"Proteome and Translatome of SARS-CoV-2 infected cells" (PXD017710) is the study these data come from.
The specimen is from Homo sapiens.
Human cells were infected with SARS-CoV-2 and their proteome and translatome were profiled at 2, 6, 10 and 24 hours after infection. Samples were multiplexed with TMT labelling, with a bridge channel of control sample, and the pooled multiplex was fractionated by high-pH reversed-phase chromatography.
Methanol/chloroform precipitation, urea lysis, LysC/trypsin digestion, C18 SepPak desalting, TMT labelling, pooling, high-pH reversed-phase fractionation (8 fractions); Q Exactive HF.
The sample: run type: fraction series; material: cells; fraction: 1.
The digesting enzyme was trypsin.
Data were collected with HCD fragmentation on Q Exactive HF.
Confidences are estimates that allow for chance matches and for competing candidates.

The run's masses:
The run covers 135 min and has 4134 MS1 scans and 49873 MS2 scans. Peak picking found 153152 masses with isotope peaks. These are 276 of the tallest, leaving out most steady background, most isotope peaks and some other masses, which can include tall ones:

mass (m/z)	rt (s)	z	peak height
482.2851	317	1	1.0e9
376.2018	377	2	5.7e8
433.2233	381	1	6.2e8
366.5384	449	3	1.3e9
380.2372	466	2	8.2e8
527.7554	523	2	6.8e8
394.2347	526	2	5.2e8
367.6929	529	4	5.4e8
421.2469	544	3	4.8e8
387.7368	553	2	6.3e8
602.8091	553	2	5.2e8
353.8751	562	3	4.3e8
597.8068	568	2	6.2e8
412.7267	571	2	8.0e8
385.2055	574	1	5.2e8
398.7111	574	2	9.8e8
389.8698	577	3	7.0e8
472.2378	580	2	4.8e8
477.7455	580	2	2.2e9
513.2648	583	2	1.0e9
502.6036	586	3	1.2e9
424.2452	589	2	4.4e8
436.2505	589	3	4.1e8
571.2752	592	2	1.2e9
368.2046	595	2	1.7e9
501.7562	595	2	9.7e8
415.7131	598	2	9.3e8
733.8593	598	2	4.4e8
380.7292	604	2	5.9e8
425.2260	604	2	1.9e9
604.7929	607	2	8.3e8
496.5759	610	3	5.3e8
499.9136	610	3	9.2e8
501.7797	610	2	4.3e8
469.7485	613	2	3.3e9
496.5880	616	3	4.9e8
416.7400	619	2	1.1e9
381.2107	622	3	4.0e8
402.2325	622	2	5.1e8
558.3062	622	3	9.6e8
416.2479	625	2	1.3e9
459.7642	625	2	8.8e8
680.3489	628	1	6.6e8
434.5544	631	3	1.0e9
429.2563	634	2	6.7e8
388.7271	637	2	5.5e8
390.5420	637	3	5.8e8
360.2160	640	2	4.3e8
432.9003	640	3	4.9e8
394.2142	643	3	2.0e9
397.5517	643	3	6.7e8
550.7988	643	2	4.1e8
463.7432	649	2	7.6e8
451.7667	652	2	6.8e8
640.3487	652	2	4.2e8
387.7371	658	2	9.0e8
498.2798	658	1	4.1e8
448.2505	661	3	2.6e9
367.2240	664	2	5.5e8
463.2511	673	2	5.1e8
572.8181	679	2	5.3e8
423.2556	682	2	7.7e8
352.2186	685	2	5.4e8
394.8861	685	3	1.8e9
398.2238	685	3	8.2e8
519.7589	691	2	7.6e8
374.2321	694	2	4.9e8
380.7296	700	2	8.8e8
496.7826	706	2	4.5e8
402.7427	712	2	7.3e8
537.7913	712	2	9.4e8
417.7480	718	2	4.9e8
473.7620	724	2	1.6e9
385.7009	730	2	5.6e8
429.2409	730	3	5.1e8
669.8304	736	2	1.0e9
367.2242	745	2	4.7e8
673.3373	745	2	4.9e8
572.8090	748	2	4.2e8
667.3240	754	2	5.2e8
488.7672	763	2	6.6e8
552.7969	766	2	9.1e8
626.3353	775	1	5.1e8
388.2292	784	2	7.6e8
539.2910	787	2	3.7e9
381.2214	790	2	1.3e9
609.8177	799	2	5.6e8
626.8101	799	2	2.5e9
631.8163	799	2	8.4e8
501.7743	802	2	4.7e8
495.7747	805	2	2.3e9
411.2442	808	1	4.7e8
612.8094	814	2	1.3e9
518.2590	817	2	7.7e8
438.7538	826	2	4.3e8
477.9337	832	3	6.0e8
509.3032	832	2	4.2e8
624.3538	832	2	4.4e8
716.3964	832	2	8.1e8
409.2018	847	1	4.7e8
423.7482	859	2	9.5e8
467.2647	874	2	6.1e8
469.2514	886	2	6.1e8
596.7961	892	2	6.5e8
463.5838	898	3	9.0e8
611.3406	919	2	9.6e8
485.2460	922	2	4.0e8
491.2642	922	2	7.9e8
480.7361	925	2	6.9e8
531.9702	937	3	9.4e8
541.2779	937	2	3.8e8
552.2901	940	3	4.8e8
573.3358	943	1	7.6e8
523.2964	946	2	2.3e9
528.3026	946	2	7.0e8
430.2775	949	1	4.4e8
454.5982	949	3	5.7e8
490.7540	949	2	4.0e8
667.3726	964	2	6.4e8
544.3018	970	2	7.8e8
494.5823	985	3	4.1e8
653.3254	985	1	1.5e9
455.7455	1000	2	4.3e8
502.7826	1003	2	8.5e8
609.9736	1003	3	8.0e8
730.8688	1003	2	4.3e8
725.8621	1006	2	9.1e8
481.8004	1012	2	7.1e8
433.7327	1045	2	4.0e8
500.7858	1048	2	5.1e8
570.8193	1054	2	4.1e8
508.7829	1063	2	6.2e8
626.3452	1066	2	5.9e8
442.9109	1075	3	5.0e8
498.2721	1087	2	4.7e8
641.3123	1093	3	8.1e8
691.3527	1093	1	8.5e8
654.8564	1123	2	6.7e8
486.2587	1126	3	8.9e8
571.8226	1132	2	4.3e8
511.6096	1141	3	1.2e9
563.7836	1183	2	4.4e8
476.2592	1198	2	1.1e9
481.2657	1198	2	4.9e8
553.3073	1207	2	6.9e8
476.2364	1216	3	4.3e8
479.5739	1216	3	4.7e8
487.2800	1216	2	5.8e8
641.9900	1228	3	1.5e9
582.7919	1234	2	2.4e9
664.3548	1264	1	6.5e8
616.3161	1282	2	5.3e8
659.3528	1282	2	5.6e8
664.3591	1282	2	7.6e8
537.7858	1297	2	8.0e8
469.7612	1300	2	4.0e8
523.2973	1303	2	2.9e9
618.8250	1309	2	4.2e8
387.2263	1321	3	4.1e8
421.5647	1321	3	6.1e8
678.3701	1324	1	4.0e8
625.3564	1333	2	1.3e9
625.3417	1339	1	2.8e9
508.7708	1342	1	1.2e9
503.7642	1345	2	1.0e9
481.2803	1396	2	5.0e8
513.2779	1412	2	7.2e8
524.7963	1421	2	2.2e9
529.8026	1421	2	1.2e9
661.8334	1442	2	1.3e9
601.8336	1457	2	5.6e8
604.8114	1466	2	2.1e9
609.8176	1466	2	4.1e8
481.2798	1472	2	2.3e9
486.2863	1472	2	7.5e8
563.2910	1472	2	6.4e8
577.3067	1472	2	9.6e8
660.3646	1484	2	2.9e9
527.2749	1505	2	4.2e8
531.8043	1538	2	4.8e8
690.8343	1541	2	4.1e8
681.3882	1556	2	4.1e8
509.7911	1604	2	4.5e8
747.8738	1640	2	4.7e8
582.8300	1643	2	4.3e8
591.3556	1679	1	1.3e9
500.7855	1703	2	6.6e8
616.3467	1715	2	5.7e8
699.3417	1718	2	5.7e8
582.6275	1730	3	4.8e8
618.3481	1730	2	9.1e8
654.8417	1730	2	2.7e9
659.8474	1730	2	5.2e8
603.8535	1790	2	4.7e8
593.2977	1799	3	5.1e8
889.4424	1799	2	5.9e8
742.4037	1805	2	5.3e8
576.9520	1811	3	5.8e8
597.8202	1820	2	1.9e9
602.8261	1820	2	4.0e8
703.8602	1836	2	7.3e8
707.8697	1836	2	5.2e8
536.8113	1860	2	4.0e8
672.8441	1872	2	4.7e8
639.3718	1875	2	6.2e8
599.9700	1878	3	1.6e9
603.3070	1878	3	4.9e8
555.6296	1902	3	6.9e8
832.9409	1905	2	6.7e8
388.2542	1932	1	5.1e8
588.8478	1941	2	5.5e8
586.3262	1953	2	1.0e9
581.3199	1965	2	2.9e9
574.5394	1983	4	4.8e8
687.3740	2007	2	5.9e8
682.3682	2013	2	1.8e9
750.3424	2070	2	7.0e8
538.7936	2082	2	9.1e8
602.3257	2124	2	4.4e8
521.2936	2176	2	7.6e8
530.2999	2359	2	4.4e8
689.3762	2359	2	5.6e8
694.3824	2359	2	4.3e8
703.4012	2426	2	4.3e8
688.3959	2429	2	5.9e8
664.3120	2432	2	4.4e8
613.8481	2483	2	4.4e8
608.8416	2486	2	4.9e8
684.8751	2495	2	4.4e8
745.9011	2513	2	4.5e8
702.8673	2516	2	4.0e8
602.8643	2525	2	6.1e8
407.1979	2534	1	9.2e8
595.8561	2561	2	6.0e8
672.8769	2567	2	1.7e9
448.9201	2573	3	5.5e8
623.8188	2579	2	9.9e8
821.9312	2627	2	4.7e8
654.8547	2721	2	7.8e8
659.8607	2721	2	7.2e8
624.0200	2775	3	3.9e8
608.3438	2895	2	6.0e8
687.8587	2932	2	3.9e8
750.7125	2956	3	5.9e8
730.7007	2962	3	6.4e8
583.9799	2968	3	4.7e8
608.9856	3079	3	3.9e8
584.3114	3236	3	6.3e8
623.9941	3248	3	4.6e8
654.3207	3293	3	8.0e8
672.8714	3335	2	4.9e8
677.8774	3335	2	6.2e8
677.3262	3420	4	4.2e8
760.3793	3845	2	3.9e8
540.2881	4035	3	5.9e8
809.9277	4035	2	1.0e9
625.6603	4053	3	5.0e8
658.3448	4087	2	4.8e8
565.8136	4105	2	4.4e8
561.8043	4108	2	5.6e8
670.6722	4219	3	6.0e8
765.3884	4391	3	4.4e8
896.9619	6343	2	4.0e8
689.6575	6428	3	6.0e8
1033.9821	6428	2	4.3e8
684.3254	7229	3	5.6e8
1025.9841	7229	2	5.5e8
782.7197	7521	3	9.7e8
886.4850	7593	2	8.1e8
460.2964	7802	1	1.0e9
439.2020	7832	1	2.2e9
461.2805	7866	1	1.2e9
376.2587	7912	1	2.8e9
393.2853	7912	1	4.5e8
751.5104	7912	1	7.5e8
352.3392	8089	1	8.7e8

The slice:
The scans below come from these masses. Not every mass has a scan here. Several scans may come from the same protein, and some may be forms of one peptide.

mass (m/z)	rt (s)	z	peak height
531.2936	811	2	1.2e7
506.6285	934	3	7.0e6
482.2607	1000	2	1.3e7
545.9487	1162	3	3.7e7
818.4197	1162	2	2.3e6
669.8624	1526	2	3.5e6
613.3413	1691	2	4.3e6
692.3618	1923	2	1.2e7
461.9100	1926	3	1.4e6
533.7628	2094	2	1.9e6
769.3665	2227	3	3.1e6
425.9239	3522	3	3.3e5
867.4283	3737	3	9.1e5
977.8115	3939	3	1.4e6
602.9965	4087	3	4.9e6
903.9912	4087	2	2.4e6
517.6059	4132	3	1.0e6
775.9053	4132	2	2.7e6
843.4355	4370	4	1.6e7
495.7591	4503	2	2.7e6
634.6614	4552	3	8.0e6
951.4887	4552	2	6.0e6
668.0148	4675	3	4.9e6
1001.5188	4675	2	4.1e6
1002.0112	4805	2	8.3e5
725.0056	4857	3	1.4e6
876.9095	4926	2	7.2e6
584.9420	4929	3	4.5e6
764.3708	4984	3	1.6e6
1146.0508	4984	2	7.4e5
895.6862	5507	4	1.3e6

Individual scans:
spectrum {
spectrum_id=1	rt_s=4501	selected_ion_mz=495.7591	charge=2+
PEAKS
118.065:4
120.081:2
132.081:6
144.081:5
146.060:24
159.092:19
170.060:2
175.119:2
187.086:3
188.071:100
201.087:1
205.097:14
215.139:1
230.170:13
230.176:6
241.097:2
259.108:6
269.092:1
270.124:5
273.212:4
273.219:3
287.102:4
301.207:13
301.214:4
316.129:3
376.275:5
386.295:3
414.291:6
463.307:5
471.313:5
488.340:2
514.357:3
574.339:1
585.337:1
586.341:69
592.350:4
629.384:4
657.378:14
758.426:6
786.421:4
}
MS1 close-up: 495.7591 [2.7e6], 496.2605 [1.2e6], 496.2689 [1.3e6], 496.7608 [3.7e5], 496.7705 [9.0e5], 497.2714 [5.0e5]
Match: (tmt)-AIGDAEW
Assignment confidence: 99%
Next best: n/a
Interpreted peaks: 205.097 y1; 301.207 b1; 414.291 b2; 471.313 b3; 586.341 b4; 657.378 b5; 786.421 b6; 187.086 y1-H2O; 316.129 y2-H2O; 273.212 a1; 386.295 a2; 629.384 a5; 758.426 a6; 201.087 int AE; 159.092 Imm-W; 230.170 intact tag

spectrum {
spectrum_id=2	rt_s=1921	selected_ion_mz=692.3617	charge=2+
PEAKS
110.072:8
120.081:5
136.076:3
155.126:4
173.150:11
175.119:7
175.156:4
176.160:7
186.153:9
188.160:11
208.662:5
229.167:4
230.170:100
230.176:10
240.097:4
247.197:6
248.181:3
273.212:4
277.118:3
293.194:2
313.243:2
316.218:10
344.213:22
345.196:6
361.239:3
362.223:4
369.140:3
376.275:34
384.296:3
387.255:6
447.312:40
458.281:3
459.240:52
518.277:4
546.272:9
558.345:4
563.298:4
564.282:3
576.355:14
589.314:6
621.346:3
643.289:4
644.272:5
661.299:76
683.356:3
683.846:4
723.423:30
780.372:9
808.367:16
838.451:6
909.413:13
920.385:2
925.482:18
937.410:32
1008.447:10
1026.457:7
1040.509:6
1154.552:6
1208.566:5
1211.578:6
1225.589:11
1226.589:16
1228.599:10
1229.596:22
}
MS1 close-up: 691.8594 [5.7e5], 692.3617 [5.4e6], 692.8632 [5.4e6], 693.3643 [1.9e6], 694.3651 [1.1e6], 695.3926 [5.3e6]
Match: (tmt)-NDSDFEAK(tmt)
Assignment confidence: 99%
Next best: n/a
Interpreted peaks: 376.275 y1; 447.312 y2; 576.355 y3; 723.423 y4; 838.451 y5; 925.482 y6; 1040.509 y7; 344.213 b1; 459.240 b2; 546.272 b3; 661.299 b4; 808.367 b5; 937.410 b6; 1008.447 b7; 558.345 y3-H2O; 643.289 b4-H2O; 644.272 b4-NH3; 920.385 b6-NH3; 316.218 a1; 518.277 a3; 780.372 a5; 909.413 a6; 683.356 precursor-H2O^2+; 683.846 precursor-NH3^2+; 277.118 int FE; 120.081 Imm-F; 230.170 intact tag

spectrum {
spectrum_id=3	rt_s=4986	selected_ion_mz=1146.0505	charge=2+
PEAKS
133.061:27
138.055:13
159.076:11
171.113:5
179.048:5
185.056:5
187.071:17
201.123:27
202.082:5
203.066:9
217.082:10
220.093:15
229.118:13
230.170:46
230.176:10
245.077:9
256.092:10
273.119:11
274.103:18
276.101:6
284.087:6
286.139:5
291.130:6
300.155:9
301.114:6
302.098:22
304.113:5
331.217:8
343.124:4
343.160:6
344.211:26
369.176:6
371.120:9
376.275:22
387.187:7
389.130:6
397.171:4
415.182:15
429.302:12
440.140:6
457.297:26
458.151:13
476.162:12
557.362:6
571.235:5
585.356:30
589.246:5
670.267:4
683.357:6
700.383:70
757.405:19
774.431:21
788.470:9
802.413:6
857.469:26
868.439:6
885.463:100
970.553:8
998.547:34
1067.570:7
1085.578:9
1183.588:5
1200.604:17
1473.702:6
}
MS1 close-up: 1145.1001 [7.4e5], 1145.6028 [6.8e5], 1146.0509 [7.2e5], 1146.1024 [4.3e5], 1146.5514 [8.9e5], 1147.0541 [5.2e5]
Match: (tmt)-NLQDGQISDTGDLGEDIASN
Assignment confidence: 99%
Next best: n/a
Interpreted peaks: 133.061 y1; 220.093 y2; 291.130 y3; 344.211 b1; 457.297 b2; 585.356 b3; 700.383 b4; 757.405 b5; 885.463 b6; 998.547 b7; 1085.578 b8; 1200.604 b9; 1473.702 b12; 202.082 y2-H2O; 203.066 y2-NH3; 273.119 y3-H2O; 274.103 y3-NH3; 387.187 y4-NH3; 683.357 b4-NH3; 868.439 b6-NH3; 1067.570 b8-H2O; 1183.588 b9-NH3; 429.302 a2; 557.362 a3; 857.469 a6; 970.553 a7; 159.076 int TG; 171.113 int LG; 187.071 int GE; 201.123 int IS; 217.082 int DT; 229.118 int DL; 245.077 int ED; 284.087 int GED-H2O; 286.139 int GDL; 300.155 int LGE; 301.114 int QDG; 302.098 int GED; 304.113 int SDT; 343.160 int GDLG; 389.130 int DTGD; 415.182 int DLGE; 230.170 intact tag

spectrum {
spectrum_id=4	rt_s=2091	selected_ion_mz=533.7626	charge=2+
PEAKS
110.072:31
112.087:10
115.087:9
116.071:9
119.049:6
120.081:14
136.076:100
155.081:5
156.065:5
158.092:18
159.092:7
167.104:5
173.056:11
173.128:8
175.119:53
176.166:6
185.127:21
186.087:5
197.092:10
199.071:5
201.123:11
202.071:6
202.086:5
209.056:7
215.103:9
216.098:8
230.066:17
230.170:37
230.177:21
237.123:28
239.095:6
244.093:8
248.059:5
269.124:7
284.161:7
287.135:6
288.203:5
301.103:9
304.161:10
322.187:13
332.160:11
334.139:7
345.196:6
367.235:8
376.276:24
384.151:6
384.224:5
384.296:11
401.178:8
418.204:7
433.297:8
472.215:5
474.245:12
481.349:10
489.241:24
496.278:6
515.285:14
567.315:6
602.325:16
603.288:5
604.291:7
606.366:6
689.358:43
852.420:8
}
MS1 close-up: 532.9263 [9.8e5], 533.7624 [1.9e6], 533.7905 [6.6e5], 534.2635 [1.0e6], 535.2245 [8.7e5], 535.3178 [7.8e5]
Match: (ac)-ATYSLANER
Assignment confidence: 99%
Next best: n/a
Interpreted peaks: 175.119 y1; 304.161 y2; 418.204 y3; 489.241 y4; 602.325 y5; 689.358 y6; 852.420 y7; 215.103 b2; 158.092 y1-NH3; 287.135 y2-NH3; 401.178 y3-NH3; 472.215 y4-NH3; 197.092 b2-H2O; 112.087 Imm-R-NH3; 136.076 Imm-Y

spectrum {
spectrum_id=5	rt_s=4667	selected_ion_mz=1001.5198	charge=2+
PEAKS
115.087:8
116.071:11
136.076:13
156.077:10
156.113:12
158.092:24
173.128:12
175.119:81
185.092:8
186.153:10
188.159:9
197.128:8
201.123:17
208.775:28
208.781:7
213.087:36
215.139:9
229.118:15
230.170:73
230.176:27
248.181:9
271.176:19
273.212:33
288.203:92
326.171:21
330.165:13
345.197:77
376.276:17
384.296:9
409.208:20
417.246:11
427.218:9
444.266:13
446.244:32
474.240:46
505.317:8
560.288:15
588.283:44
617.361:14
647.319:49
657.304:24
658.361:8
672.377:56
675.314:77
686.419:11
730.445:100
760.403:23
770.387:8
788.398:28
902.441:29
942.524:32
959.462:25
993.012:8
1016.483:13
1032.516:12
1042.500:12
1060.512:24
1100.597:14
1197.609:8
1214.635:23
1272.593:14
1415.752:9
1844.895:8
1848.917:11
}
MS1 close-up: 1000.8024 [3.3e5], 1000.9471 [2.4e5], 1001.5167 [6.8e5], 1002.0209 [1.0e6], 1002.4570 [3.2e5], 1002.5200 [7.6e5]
Match: (tmt)-DENSINGTPDITVEIR
Assignment confidence: 99%
Next best: n/a
Interpreted peaks: 175.119 y1; 288.203 y2; 417.246 y3; 617.361 y5; 730.445 y6; 942.524 y8; 1100.597 y10; 1214.635 y11; 345.197 b1; 474.240 b2; 588.283 b3; 675.314 b4; 788.398 b5; 902.441 b6; 959.462 b7; 1060.512 b8; 1272.593 b10; 158.092 y1-NH3; 271.176 y2-NH3; 1197.609 y11-NH3; 657.304 b4-H2O; 770.387 b5-H2O; 1042.500 b8-H2O; 446.244 a2; 560.288 a3; 647.319 a4; 760.403 a5; 1032.516 a8; 993.012 precursor-NH3^2+; 173.128 int SI-CO; 185.092 int PD-CO; 197.128 int IT-H2O; 201.123 int SI; 213.087 int PD; 215.139 int IT; 229.118 int DI; 326.171 int PDI; 330.165 int DIT; 427.218 int TPDI; 230.170 intact tag

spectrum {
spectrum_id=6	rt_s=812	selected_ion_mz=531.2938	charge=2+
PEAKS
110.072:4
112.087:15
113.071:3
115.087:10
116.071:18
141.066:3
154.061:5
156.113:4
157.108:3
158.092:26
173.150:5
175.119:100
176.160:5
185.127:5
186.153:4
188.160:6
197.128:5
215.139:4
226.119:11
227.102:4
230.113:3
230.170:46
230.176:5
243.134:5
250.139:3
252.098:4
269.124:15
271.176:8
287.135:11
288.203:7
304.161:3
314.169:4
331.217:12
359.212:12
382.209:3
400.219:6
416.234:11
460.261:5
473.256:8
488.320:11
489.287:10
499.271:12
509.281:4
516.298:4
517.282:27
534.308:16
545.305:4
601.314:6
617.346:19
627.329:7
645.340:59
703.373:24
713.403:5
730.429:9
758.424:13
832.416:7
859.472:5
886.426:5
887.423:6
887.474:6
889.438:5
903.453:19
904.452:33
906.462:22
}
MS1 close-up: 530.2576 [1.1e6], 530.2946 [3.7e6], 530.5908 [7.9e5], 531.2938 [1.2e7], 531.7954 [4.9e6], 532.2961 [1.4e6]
Match: (tmt)-EGTQLER
Assignment confidence: 99%
Next best: n/a
Interpreted peaks: 175.119 y1; 304.161 y2; 545.305 y4; 703.373 y6; 359.212 b1; 416.234 b2; 517.282 b3; 645.340 b4; 758.424 b5; 887.474 b6; 157.108 y1-H2O; 158.092 y1-NH3; 287.135 y2-NH3; 400.219 y3-NH3; 499.271 b3-H2O; 627.329 b4-H2O; 331.217 a1; 489.287 a3; 617.346 a4; 730.429 a5; 859.472 a6; 215.139 int LE-CO; 230.113 int TQ; 243.134 int LE; 112.087 Imm-R-NH3; 230.170 intact tag

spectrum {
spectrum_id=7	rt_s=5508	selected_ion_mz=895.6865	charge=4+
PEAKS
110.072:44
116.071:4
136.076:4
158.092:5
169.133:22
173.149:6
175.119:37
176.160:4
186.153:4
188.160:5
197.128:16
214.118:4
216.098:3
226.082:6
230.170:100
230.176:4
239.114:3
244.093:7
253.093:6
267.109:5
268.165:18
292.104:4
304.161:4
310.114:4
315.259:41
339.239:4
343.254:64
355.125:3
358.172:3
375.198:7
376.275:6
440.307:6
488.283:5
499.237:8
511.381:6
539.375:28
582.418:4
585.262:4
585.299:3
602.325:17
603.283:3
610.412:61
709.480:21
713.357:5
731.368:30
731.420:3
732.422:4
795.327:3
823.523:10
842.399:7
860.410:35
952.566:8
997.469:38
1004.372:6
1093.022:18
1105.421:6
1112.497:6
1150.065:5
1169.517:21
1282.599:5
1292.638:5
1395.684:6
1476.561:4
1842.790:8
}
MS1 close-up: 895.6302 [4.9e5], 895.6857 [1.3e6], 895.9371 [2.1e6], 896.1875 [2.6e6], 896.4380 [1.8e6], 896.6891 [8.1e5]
Match: (tmt)-LPVAVNEQTGNGERDEMDLLGDHEENLAER
Assignment confidence: 99%
Next best: n/a
Interpreted peaks: 175.119 y1; 304.161 y2; 375.198 y3; 488.283 y4; 602.325 y5; 731.368 y6; 860.410 y7; 997.469 y8; 499.237 y8^2+; 1112.497 y9; 1169.517 y10; 585.262 y10^2+; 1282.599 y11; 1395.684 y12; 343.254 b1; 440.307 b2; 539.375 b3; 610.412 b4; 709.480 b5; 823.523 b6; 952.566 b7; 1093.022 b18^2+; 158.092 y1-NH3; 358.172 y3-NH3; 585.299 y5-NH3; 713.357 y6-H2O; 842.399 y7-H2O; 315.259 a1; 511.381 a3; 582.418 a4; 169.133 int PV-CO; 197.128 int PV; 214.118 int VN; 216.098 int NE-CO; 226.082 int NE-H2O; 239.114 int HE-CO; 244.093 int NE; 253.093 int DH; 267.109 int HE; 268.165 int PVA; 310.114 int GDH; 110.072 Imm-H; 230.170 intact tag

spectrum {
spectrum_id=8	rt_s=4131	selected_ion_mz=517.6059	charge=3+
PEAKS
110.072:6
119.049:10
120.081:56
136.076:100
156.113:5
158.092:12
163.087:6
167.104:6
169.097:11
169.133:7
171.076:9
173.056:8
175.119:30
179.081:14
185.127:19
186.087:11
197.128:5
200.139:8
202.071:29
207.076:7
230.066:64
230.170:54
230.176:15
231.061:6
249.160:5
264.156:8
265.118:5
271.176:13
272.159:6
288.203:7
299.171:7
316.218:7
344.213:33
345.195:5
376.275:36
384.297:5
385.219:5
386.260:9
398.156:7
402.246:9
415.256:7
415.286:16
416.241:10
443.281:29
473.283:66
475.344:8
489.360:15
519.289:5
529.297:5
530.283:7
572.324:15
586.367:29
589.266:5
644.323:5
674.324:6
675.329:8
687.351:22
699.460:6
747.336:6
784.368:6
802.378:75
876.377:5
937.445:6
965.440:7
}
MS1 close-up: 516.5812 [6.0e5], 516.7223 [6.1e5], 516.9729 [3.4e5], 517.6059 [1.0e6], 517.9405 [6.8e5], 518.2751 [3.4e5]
Match: (tmt)-NVEDDYIANLR
Assignment confidence: 99%
Next best: n/a
Interpreted peaks: 175.119 y1; 288.203 y2; 402.246 y3; 473.283 y4; 586.367 y5; 344.213 b1; 443.281 b2; 572.324 b3; 687.351 b4; 802.378 b5; 965.440 b6; 158.092 y1-NH3; 271.176 y2-NH3; 385.219 y3-NH3; 784.368 b5-H2O; 316.218 a1; 415.286 a2; 937.445 a6; 185.127 int IA; 186.087 int AN; 231.061 int DD; 299.171 int IAN; 136.076 Imm-Y; 230.170 intact tag

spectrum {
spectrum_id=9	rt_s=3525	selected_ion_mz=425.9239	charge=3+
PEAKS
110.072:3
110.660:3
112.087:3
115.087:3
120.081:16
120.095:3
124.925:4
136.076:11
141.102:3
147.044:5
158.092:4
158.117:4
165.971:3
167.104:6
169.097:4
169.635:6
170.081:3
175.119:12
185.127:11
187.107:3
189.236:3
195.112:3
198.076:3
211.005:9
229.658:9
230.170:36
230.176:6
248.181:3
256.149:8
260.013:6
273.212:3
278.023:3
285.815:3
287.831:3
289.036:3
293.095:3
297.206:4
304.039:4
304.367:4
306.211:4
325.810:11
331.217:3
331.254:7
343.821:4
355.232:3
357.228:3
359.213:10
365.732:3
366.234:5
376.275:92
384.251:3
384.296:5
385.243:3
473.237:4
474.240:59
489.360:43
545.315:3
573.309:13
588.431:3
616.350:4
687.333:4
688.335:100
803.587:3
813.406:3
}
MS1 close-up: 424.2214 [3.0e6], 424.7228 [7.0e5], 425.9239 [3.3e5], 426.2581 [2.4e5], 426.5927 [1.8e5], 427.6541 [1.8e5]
Match: (tmt)-EDVDVLK(tmt)
Assignment confidence: 99%
Next best: n/a
Interpreted peaks: 376.275 y1; 489.360 y2; 588.431 y3; 359.213 b1; 474.240 b2; 573.309 b3; 688.335 b4; 331.217 a1; 545.315 a3; 230.170 intact tag

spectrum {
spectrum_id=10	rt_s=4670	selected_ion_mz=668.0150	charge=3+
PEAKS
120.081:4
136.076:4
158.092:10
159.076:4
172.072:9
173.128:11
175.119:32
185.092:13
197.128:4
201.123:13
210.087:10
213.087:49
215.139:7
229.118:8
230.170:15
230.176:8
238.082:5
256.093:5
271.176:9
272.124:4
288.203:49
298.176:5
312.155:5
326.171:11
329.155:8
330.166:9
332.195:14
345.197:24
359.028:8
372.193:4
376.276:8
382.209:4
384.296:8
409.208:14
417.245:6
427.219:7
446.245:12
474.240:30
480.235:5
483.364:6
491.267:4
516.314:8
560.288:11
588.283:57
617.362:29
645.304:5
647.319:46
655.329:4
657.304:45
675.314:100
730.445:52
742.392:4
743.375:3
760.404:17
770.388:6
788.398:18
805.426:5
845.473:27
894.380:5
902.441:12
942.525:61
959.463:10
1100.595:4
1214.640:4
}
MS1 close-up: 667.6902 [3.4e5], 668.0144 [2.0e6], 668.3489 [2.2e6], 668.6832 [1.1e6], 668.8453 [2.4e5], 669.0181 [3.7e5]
Same neutral mass as scan 5, in a different charge state and at about the same time. The peaks in common include that scan's y1, y2, y3, y5, y6, y8, y10 and y11.
Match: (tmt)-DENSINGTPDITVEIR
Assignment confidence: 99%
Next best: n/a
Interpreted peaks: 175.119 y1; 288.203 y2; 417.245 y3; 516.314 y4; 617.362 y5; 730.445 y6; 845.473 y7; 942.525 y8; 1100.595 y10; 1214.640 y11; 345.197 b1; 474.240 b2; 588.283 b3; 675.314 b4; 788.398 b5; 902.441 b6; 959.463 b7; 158.092 y1-NH3; 271.176 y2-NH3; 657.304 b4-H2O; 770.388 b5-H2O; 446.245 a2; 560.288 a3; 647.319 a4; 760.404 a5; 159.076 int GT; 172.072 int NG; 173.128 int SI-CO; 185.092 int PD-CO; 197.128 int IT-H2O; 201.123 int SI; 213.087 int PD; 215.139 int IT; 229.118 int DI; 312.155 int DIT-H2O; 326.171 int PDI; 330.166 int DIT; 427.219 int TPDI; 655.329 int PDITVE; 230.170 intact tag

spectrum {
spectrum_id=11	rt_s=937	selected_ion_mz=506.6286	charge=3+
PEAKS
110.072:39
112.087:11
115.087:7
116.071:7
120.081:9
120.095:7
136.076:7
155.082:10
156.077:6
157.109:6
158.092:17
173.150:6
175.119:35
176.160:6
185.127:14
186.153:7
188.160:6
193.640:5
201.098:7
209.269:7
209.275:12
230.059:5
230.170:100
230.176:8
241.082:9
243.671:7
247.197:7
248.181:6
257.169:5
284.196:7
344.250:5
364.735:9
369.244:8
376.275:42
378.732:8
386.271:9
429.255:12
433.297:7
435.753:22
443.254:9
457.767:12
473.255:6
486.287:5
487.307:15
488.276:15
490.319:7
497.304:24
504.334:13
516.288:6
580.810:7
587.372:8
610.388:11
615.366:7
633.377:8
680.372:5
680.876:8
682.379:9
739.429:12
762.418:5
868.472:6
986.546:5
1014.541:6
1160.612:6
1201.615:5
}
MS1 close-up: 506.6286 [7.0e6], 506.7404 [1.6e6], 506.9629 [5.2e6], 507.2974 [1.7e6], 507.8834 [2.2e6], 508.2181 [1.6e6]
Match: (tmt)-RQLEEEQK(tmt)
Assignment confidence: 98%
Next best: n/a
Interpreted peaks: 376.275 y1; 504.334 y2; 633.377 y3; 762.418 y4; 386.271 b1; 193.640 b1^2+; 378.732 b4^2+; 443.254 b5^2+; 1014.541 b6; 487.307 y2-NH3; 615.366 y3-H2O; 497.304 b2-NH3; 610.388 b3-NH3; 739.429 b4-NH3; 868.472 b5-NH3; 986.546 a6; 112.087 Imm-R-NH3; 230.170 intact tag

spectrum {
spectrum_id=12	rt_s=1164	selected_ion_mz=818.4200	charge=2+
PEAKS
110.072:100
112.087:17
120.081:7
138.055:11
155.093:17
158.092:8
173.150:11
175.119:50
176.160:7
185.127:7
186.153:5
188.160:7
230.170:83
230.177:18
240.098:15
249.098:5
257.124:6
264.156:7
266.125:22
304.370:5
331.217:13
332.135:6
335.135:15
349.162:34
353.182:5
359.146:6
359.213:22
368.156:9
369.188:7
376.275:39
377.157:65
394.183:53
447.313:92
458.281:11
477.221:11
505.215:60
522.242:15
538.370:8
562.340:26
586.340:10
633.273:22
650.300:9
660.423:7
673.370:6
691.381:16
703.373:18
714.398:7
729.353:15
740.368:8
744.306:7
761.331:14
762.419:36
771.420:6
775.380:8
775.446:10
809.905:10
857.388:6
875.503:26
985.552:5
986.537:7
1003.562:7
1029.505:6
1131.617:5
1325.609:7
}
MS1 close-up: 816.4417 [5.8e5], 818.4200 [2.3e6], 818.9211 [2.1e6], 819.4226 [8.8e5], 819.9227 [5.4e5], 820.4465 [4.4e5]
Match: (tmt)-EVQQGEEFERR
Assignment confidence: 90%
Next best: n/a
Interpreted peaks: 175.119 y1; 331.217 y2; 359.213 b1; 458.281 b2; 586.340 b3; 714.398 b4; 771.420 b5; 1029.505 b7; 158.092 y1-NH3; 809.905 precursor-NH3^2+; 112.087 Imm-R-NH3; 120.081 Imm-F; 230.170 intact tag

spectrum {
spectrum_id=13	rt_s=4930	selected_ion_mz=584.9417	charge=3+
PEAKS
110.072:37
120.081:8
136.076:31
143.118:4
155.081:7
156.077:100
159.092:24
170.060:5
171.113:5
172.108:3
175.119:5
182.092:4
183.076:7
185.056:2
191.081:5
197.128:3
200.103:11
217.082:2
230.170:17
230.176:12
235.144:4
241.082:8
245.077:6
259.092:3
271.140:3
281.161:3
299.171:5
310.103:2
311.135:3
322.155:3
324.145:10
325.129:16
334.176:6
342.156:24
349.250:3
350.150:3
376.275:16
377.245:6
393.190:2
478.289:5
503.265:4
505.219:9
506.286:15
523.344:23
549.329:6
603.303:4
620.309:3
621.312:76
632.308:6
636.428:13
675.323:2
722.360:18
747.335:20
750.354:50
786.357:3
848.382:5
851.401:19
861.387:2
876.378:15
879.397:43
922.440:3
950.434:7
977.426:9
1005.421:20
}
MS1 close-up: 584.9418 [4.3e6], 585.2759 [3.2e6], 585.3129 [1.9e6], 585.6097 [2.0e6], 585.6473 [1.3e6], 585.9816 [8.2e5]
Match: (tmt)-FEDEEAQAVYWH
Assignment confidence: 99%
Next best: n/a
Interpreted peaks: 156.077 y1; 342.156 y2; 505.219 y3; 675.323 y5; 377.245 b1; 506.286 b2; 621.312 b3; 750.354 b4; 879.397 b5; 950.434 b6; 324.145 y2-H2O; 786.357 y6-NH3; 603.303 b3-H2O; 861.387 b5-H2O; 349.250 a1; 478.289 a2; 722.360 a4; 851.401 a5; 922.440 a6; 143.118 int AV-CO; 171.113 int AV; 172.108 int AQ-CO; 200.103 int AQ; 217.082 int ED-CO; 241.082 int EE-H2O; 245.077 int ED; 259.092 int EE; 271.140 int AQA; 299.171 int QAV; 322.155 int YW-CO; 334.176 int AVY; 350.150 int YW; 110.072 Imm-H; 120.081 Imm-F; 136.076 Imm-Y; 159.092 Imm-W; 230.170 intact tag

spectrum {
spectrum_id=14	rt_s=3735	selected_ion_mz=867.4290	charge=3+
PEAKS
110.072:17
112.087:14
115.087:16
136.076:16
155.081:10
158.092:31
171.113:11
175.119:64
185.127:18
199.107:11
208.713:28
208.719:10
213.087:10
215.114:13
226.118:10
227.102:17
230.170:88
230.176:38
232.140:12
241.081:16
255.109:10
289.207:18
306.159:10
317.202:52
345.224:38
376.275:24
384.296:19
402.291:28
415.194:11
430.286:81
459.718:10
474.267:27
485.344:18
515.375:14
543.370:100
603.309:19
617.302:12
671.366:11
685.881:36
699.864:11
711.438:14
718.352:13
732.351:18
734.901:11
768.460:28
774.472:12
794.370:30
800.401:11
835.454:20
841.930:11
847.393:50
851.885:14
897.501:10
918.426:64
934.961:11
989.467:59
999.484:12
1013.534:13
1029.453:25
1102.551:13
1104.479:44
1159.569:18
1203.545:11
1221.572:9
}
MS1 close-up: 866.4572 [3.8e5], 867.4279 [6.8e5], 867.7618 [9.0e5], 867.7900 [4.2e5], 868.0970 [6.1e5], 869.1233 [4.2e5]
Match: (tmt)-SLLPEEDRNNVGEGEEEELGR
Assignment confidence: 99%
Next best: n/a
Interpreted peaks: 175.119 y1; 232.140 y2; 345.224 y3; 474.267 y4; 603.309 y5; 732.351 y6; 1104.479 y10; 1203.545 y11; 794.370 y14^2+; 851.885 y15^2+; 1029.453 y18^2+; 317.202 b1; 430.286 b2; 543.370 b3; 1013.534 b7; 841.930 b13^2+; 934.961 b15^2+; 999.484 b16^2+; 158.092 y1-NH3; 215.114 y2-NH3; 289.207 a1; 402.291 a2; 515.375 a3; 171.113 int LG; 199.107 int PE-CO; 227.102 int PE; 112.087 Imm-R-NH3; 230.170 intact tag

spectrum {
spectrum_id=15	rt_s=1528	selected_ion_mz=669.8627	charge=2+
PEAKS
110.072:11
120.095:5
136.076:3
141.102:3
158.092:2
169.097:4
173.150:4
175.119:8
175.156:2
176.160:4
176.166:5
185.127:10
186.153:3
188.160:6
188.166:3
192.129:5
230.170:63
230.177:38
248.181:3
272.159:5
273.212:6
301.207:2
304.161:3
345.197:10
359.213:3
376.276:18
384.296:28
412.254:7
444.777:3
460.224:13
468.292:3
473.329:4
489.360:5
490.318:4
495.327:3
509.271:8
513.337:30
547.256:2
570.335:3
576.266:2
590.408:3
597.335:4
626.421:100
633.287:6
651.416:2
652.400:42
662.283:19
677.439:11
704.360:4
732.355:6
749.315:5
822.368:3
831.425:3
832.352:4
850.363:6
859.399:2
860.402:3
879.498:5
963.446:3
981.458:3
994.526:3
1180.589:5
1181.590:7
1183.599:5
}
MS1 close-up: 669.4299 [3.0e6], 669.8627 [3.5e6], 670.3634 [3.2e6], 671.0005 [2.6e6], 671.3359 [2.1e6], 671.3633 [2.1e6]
Match: (tmt)-DDSDSTLK(tmt)
Assignment confidence: 99%
Next best: n/a
Interpreted peaks: 376.276 y1; 489.360 y2; 590.408 y3; 677.439 y4; 879.498 y6; 994.526 y7; 345.197 b1; 460.224 b2; 547.256 b3; 662.283 b4; 749.315 b5; 850.363 b6; 963.446 b7; 832.352 b6-H2O; 822.368 a6; 230.170 intact tag

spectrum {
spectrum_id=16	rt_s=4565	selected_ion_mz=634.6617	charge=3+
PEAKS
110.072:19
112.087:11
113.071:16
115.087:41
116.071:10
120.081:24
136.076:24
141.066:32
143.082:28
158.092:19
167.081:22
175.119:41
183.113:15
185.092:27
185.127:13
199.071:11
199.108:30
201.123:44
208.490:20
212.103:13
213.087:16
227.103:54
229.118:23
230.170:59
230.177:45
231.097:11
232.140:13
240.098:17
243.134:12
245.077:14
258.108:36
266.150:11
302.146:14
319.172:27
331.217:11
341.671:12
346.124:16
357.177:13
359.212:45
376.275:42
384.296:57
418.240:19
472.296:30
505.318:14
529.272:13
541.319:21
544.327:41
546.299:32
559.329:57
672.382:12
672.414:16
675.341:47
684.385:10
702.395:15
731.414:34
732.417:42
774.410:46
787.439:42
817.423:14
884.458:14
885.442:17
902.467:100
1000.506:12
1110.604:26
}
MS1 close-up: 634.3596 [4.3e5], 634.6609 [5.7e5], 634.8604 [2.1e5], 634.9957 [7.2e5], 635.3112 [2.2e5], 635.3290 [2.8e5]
Match: (tmt)-ELSLDDPEVEQVSGR
Assignment confidence: 99%
Next best: n/a
Interpreted peaks: 175.119 y1; 232.140 y2; 319.172 y3; 418.240 y4; 546.299 y5; 675.341 y6; 774.410 y7; 1000.506 y9; 359.212 b1; 472.296 b2; 559.329 b3; 672.414 b4; 787.439 b5; 902.467 b6; 158.092 y1-NH3; 302.146 y3-NH3; 529.272 y5-NH3; 885.442 y8-H2O; 541.319 b3-H2O; 884.458 b6-H2O; 331.217 a1; 357.177 int VEQ; 112.087 Imm-R-NH3; 230.170 intact tag

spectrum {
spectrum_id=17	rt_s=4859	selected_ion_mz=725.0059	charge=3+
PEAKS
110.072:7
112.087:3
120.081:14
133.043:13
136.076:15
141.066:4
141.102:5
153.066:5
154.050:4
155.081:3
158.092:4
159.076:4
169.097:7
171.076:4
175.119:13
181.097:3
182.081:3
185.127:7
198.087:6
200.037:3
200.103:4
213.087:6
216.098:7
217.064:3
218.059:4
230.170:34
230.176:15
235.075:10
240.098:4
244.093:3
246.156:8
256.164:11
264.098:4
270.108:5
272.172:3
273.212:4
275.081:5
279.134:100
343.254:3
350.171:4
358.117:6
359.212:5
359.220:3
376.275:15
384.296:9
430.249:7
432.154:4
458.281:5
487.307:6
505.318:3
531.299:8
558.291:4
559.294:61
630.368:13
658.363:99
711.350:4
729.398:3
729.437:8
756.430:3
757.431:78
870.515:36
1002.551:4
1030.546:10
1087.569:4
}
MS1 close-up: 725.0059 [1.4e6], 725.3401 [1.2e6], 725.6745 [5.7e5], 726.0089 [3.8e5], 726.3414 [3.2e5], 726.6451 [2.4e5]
Match: (tmt)-EAEVVLC(cam)GGTESM(ox)SQAPY
Assignment confidence: 99%
Next best: n/a
Interpreted peaks: 182.081 y1; 279.134 y2; 350.171 y3; 359.212 b1; 430.249 b2; 559.294 b3; 658.363 b4; 757.431 b5; 870.515 b6; 1030.546 b7; 1087.569 b8; 531.299 a3; 630.368 a4; 729.437 a5; 1002.551 a7; 141.066 int GT-H2O; 141.102 int AP-CO; 159.076 int GT; 169.097 int AP; 198.087 int SQ-H2O; 200.103 int QA; 216.098 int SQ; 217.064 int SM(ox)-H2O; 218.059 int C(cam)G; 235.075 int SM(ox); 275.081 int C(cam)GG; 133.043 Imm-C(cam); 136.076 Imm-Y; 230.170 intact tag

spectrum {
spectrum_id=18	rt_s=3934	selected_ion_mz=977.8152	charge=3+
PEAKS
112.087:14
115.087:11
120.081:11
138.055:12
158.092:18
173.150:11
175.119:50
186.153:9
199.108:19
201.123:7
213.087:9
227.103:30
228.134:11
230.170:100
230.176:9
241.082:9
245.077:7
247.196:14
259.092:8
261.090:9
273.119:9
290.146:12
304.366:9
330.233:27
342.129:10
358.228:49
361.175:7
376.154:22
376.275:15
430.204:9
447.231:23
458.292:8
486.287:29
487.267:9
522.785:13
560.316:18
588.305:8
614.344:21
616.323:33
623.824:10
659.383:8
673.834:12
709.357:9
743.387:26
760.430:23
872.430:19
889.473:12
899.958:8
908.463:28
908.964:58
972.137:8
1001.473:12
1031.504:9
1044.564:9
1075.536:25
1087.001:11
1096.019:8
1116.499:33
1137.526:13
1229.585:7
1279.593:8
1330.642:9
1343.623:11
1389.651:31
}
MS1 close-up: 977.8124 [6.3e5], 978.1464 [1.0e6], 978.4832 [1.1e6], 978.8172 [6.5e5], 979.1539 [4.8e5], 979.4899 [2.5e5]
Match: (tmt)-QQQEEEDLNLEDRGEETVLGGGTR
Assignment confidence: 99%
Next best: n/a
Interpreted peaks: 175.119 y1; 447.231 y5; 560.316 y6; 659.383 y7; 760.430 y8; 889.473 y9; 1075.536 y11; 616.323 y12^2+; 673.834 y13^2+; 908.463 y17^2+; 358.228 b1; 486.287 b2; 614.344 b3; 743.387 b4; 872.430 b5; 1001.473 b6; 1116.499 b7; 1229.585 b8; 1343.623 b9; 158.092 y1-NH3; 430.204 y5-NH3; 330.233 a1; 458.292 a2; 972.137 precursor-NH3^3+; 201.123 int TV; 228.134 int LN; 241.082 int EE-H2O; 245.077 int ED; 259.092 int EE; 273.119 int GGGT; 112.087 Imm-R-NH3; 230.170 intact tag; 908.964 y17^2+ M+1

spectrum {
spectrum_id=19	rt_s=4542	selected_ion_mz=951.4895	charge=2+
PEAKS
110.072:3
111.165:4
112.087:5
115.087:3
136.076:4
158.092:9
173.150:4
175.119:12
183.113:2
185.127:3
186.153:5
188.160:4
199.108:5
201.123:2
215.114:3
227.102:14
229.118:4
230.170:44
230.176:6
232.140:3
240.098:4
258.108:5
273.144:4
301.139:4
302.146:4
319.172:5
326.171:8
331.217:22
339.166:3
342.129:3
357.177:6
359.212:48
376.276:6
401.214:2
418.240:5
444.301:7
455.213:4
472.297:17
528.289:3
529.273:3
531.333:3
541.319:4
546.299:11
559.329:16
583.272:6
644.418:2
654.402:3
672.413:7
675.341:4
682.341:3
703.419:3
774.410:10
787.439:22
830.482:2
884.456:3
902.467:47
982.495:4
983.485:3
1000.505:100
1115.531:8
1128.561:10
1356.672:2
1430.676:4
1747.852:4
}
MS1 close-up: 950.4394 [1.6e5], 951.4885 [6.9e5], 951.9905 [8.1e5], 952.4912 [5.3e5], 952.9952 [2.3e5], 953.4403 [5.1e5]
Same neutral mass as scan 16, at another charge and at about the same time. Recurring here: that scan's y1, y2, y3, y4, y5, y6, y7 and y9.
Match: (tmt)-ELSLDDPEVEQVSGR
Assignment confidence: 99%
Next best: n/a
Interpreted peaks: 175.119 y1; 232.140 y2; 319.172 y3; 418.240 y4; 546.299 y5; 675.341 y6; 774.410 y7; 1000.505 y9; 1115.531 y10; 1430.676 y13; 359.212 b1; 472.297 b2; 559.329 b3; 672.413 b4; 787.439 b5; 902.467 b6; 1128.561 b8; 1356.672 b10; 158.092 y1-NH3; 215.114 y2-NH3; 302.146 y3-NH3; 401.214 y4-NH3; 528.289 y5-H2O; 529.273 y5-NH3; 982.495 y9-H2O; 983.485 y9-NH3; 541.319 b3-H2O; 654.402 b4-H2O; 884.456 b6-H2O; 331.217 a1; 444.301 a2; 531.333 a3; 644.418 a4; 183.113 int LS-H2O; 199.108 int PE-CO; 201.123 int LS; 227.102 int PE; 229.118 int LD; 240.098 int EQ-H2O; 258.108 int EQ; 326.171 int PEV; 339.166 int VEQ-H2O; 342.129 int DPE; 357.177 int VEQ; 455.213 int PEVE; 583.272 int PEVEQ; 682.341 int PEVEQV; 112.087 Imm-R-NH3; 230.170 intact tag

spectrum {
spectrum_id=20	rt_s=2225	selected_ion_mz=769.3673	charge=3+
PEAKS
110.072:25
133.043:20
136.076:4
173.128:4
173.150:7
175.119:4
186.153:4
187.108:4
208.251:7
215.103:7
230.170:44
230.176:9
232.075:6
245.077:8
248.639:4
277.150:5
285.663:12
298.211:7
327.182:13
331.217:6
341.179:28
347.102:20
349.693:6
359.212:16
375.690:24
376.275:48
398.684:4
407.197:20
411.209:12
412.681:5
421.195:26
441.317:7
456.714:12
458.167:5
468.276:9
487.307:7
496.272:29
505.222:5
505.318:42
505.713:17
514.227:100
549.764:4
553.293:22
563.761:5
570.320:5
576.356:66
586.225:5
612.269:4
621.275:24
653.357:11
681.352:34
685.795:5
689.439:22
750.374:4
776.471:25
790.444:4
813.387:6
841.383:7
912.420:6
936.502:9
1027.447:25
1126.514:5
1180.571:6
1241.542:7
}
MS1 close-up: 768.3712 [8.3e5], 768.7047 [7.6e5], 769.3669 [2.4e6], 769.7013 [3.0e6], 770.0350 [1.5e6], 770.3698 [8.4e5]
Match: (tmt)-EHGQC(cam)ADVDEC(cam)SLAEK(tmt)
Assignment confidence: 99%
Next best: n/a
Interpreted peaks: 376.275 y1; 505.318 y2; 576.356 y3; 689.439 y4; 776.471 y5; 936.502 y6; 1180.571 y8; 359.212 b1; 496.272 b2; 248.639 b2^2+; 553.293 b3; 277.150 b3^2+; 681.352 b4; 341.179 b4^2+; 841.383 b5; 421.195 b5^2+; 912.420 b6; 456.714 b6^2+; 1027.447 b7; 514.227 b7^2+; 1126.514 b8; 563.761 b8^2+; 1241.542 b9; 621.275 b9^2+; 685.795 b10^2+; 487.307 y2-H2O; 412.681 b5-NH3^2+; 505.222 b7-H2O^2+; 505.713 b7-NH3^2+; 612.269 b9-H2O^2+; 331.217 a1; 468.276 a2; 653.357 a4; 813.387 a5; 187.108 int DV-CO; 215.103 int DV; 232.075 int C(cam)A; 245.077 int DE; 347.102 int C(cam)AD; 110.072 Imm-H; 133.043 Imm-C(cam); 230.170 intact tag

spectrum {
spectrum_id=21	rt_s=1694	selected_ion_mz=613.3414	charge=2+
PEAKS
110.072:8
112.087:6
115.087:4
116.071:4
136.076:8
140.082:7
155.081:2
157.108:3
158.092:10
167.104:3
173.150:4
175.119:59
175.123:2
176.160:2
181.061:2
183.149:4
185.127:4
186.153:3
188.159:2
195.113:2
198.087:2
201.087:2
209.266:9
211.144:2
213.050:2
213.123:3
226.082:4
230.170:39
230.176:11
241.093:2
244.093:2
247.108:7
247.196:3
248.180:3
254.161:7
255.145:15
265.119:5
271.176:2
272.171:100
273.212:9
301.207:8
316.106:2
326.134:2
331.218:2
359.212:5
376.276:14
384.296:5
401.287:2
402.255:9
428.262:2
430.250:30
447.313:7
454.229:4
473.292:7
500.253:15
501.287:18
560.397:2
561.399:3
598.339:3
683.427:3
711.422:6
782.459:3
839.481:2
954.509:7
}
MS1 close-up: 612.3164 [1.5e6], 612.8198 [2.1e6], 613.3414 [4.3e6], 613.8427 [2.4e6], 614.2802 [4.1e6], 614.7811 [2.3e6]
Match: (tmt)-AEAPLAGDPR
Assignment confidence: 99%
Next best: n/a
Interpreted peaks: 175.119 y1; 272.171 y2; 301.207 b1; 430.250 b2; 501.287 b3; 598.339 b4; 711.422 b5; 782.459 b6; 839.481 b7; 954.509 b8; 157.108 y1-H2O; 158.092 y1-NH3; 254.161 y2-H2O; 255.145 y2-NH3; 273.212 a1; 402.255 a2; 473.292 a3; 683.427 a5; 183.149 int PL-CO; 185.127 int LA; 201.087 int EA; 211.144 int PL; 244.093 int AGD; 454.229 int PLAGD; 112.087 Imm-R-NH3; 230.170 intact tag

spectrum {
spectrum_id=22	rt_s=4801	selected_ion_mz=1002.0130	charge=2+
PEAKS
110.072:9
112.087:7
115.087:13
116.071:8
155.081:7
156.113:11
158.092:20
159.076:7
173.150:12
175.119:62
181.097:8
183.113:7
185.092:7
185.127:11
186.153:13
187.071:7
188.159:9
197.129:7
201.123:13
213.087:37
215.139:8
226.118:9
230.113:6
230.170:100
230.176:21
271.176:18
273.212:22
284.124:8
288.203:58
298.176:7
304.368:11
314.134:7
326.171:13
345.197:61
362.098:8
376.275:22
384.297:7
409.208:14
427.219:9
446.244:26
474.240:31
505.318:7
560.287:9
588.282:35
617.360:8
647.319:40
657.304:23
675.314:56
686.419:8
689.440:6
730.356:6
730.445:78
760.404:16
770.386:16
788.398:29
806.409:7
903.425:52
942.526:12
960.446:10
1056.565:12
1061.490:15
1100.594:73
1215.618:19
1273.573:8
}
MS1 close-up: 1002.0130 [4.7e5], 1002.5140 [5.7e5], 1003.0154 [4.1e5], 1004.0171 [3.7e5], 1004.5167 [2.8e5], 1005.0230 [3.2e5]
Relative to scan 5, this peptide measures about 0.99 Da heavier. Recurring here: scan 5's b4, b5, y1, y2, y5, y6, y8 and y10. Shifted by that mass: scan 5's b6 to 903.425, b7 to 960.446, b8 to 1061.490, b10 to 1273.573, y11 to 1215.618.
Match: (tmt)-DENSIN(deam)GTPDITVEIR
Assignment confidence: 99%
Next best: n/a
Interpreted peaks: 175.119 y1; 288.203 y2; 617.360 y5; 730.445 y6; 942.526 y8; 1100.594 y10; 1215.618 y11; 345.197 b1; 474.240 b2; 588.282 b3; 675.314 b4; 788.398 b5; 903.425 b6; 960.446 b7; 1061.490 b8; 1273.573 b10; 158.092 y1-NH3; 271.176 y2-NH3; 657.304 b4-H2O; 770.386 b5-H2O; 446.244 a2; 560.287 a3; 647.319 a4; 760.404 a5; 159.076 int GT; 183.113 int SI-H2O; 185.092 int PD-CO; 197.129 int IT-H2O; 201.123 int SI; 213.087 int PD; 215.139 int IT; 314.134 int TPD; 326.171 int PDI; 427.219 int TPDI; 112.087 Imm-R-NH3; 230.170 intact tag

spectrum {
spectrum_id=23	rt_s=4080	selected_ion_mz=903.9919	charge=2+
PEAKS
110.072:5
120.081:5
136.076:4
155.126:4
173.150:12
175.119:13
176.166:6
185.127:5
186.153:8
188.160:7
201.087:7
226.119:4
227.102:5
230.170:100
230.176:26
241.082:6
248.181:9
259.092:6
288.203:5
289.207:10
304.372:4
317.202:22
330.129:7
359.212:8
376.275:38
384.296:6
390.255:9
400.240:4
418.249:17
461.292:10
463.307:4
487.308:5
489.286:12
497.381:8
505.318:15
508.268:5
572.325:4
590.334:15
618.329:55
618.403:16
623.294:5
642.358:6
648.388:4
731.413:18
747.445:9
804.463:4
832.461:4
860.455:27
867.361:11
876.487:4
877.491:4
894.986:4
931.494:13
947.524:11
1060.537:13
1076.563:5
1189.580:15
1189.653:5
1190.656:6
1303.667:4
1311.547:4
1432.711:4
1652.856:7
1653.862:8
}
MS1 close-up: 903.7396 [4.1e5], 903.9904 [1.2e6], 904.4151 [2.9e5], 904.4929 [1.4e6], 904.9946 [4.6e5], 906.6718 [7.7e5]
Match: (tmt)-STAELEAEELEK(tmt)
Assignment confidence: 99%
Next best: n/a
Interpreted peaks: 376.275 y1; 505.318 y2; 618.403 y3; 747.445 y4; 876.487 y5; 947.524 y6; 1076.563 y7; 1189.653 y8; 317.202 b1; 418.249 b2; 489.286 b3; 618.329 b4; 731.413 b5; 860.455 b6; 931.494 b7; 1060.537 b8; 1189.580 b9; 487.308 y2-H2O; 400.240 b2-H2O; 289.207 a1; 390.255 a2; 461.292 a3; 590.334 a4; 832.461 a6; 894.986 precursor-H2O^2+; 201.087 int AE; 241.082 int EE-H2O; 259.092 int EE; 330.129 int EAE; 230.170 intact tag; 877.491 y5 M+1; 1190.656 y8 M+1

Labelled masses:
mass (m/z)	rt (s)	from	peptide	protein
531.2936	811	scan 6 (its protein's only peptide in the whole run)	(tmt)-EGTQLER	CROT (rests on one peptide)
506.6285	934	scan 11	(tmt)-RQLEEEQK(tmt)	SYMPK
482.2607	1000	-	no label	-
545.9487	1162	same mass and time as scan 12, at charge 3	(tmt)-EVQQGEEFERR	AK1
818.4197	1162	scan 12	(tmt)-EVQQGEEFERR	AK1
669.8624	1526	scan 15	(tmt)-DDSDSTLK(tmt)	SYMPK
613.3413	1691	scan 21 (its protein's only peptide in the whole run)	(tmt)-AEAPLAGDPR	SGPP1 (rests on one peptide)
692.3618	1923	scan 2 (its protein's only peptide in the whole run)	(tmt)-NDSDFEAK(tmt)	UBAP2 (rests on one peptide)
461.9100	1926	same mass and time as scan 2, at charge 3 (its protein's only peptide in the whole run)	(tmt)-NDSDFEAK(tmt)	UBAP2 (rests on one peptide)
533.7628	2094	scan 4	(ac)-ATYSLANER	MED11
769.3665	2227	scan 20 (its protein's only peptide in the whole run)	(tmt)-EHGQC(cam)ADVDEC(cam)SLAEK(tmt)	CRELD2 (rests on one peptide)
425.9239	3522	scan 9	(tmt)-EDVDVLK(tmt)	RTF2
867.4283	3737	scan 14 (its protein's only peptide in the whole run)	(tmt)-SLLPEEDRNNVGEGEEEELGR	FHIP1B (rests on one peptide)
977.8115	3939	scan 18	(tmt)-QQQEEEDLNLEDRGEETVLGGGTR	GPATCH4
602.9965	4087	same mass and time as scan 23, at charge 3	(tmt)-STAELEAEELEK(tmt)	TPX2
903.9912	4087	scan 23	(tmt)-STAELEAEELEK(tmt)	TPX2
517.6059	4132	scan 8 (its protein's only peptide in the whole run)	(tmt)-NVEDDYIANLR	DNAJB12 (rests on one peptide)
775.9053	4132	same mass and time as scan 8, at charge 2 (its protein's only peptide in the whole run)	(tmt)-NVEDDYIANLR	DNAJB12 (rests on one peptide)
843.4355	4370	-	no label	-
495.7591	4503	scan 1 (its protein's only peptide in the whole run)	(tmt)-AIGDAEW	GTF2A1 (or a close relative) (rests on one peptide)
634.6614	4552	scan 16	(tmt)-ELSLDDPEVEQVSGR	AARSD1
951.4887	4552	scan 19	(tmt)-ELSLDDPEVEQVSGR	AARSD1
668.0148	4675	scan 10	(tmt)-DENSINGTPDITVEIR	AGL
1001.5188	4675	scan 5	(tmt)-DENSINGTPDITVEIR	AGL
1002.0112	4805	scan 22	(tmt)-DENSIN(deam)GTPDITVEIR	AGL
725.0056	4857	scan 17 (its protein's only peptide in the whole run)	(tmt)-EAEVVLC(cam)GGTESM(ox)SQAPY	ACAA2 (rests on one peptide)
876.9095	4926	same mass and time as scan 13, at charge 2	(tmt)-FEDEEAQAVYWH	TARS1
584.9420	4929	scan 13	(tmt)-FEDEEAQAVYWH	TARS1
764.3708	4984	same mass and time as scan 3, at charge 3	(tmt)-NLQDGQISDTGDLGEDIASN	KIF21A
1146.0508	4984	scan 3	(tmt)-NLQDGQISDTGDLGEDIASN	KIF21A
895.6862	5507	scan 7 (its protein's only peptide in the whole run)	(tmt)-LPVAVNEQTGNGERDEMDLLGDHEENLAER	PATL1 (rests on one peptide)

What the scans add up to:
- Scans 11 and 15: 2 peptides of Symplekin (SYMPK, Q92797). These scans cover residues 351-358 and 1151-1158 of its 1274 residues.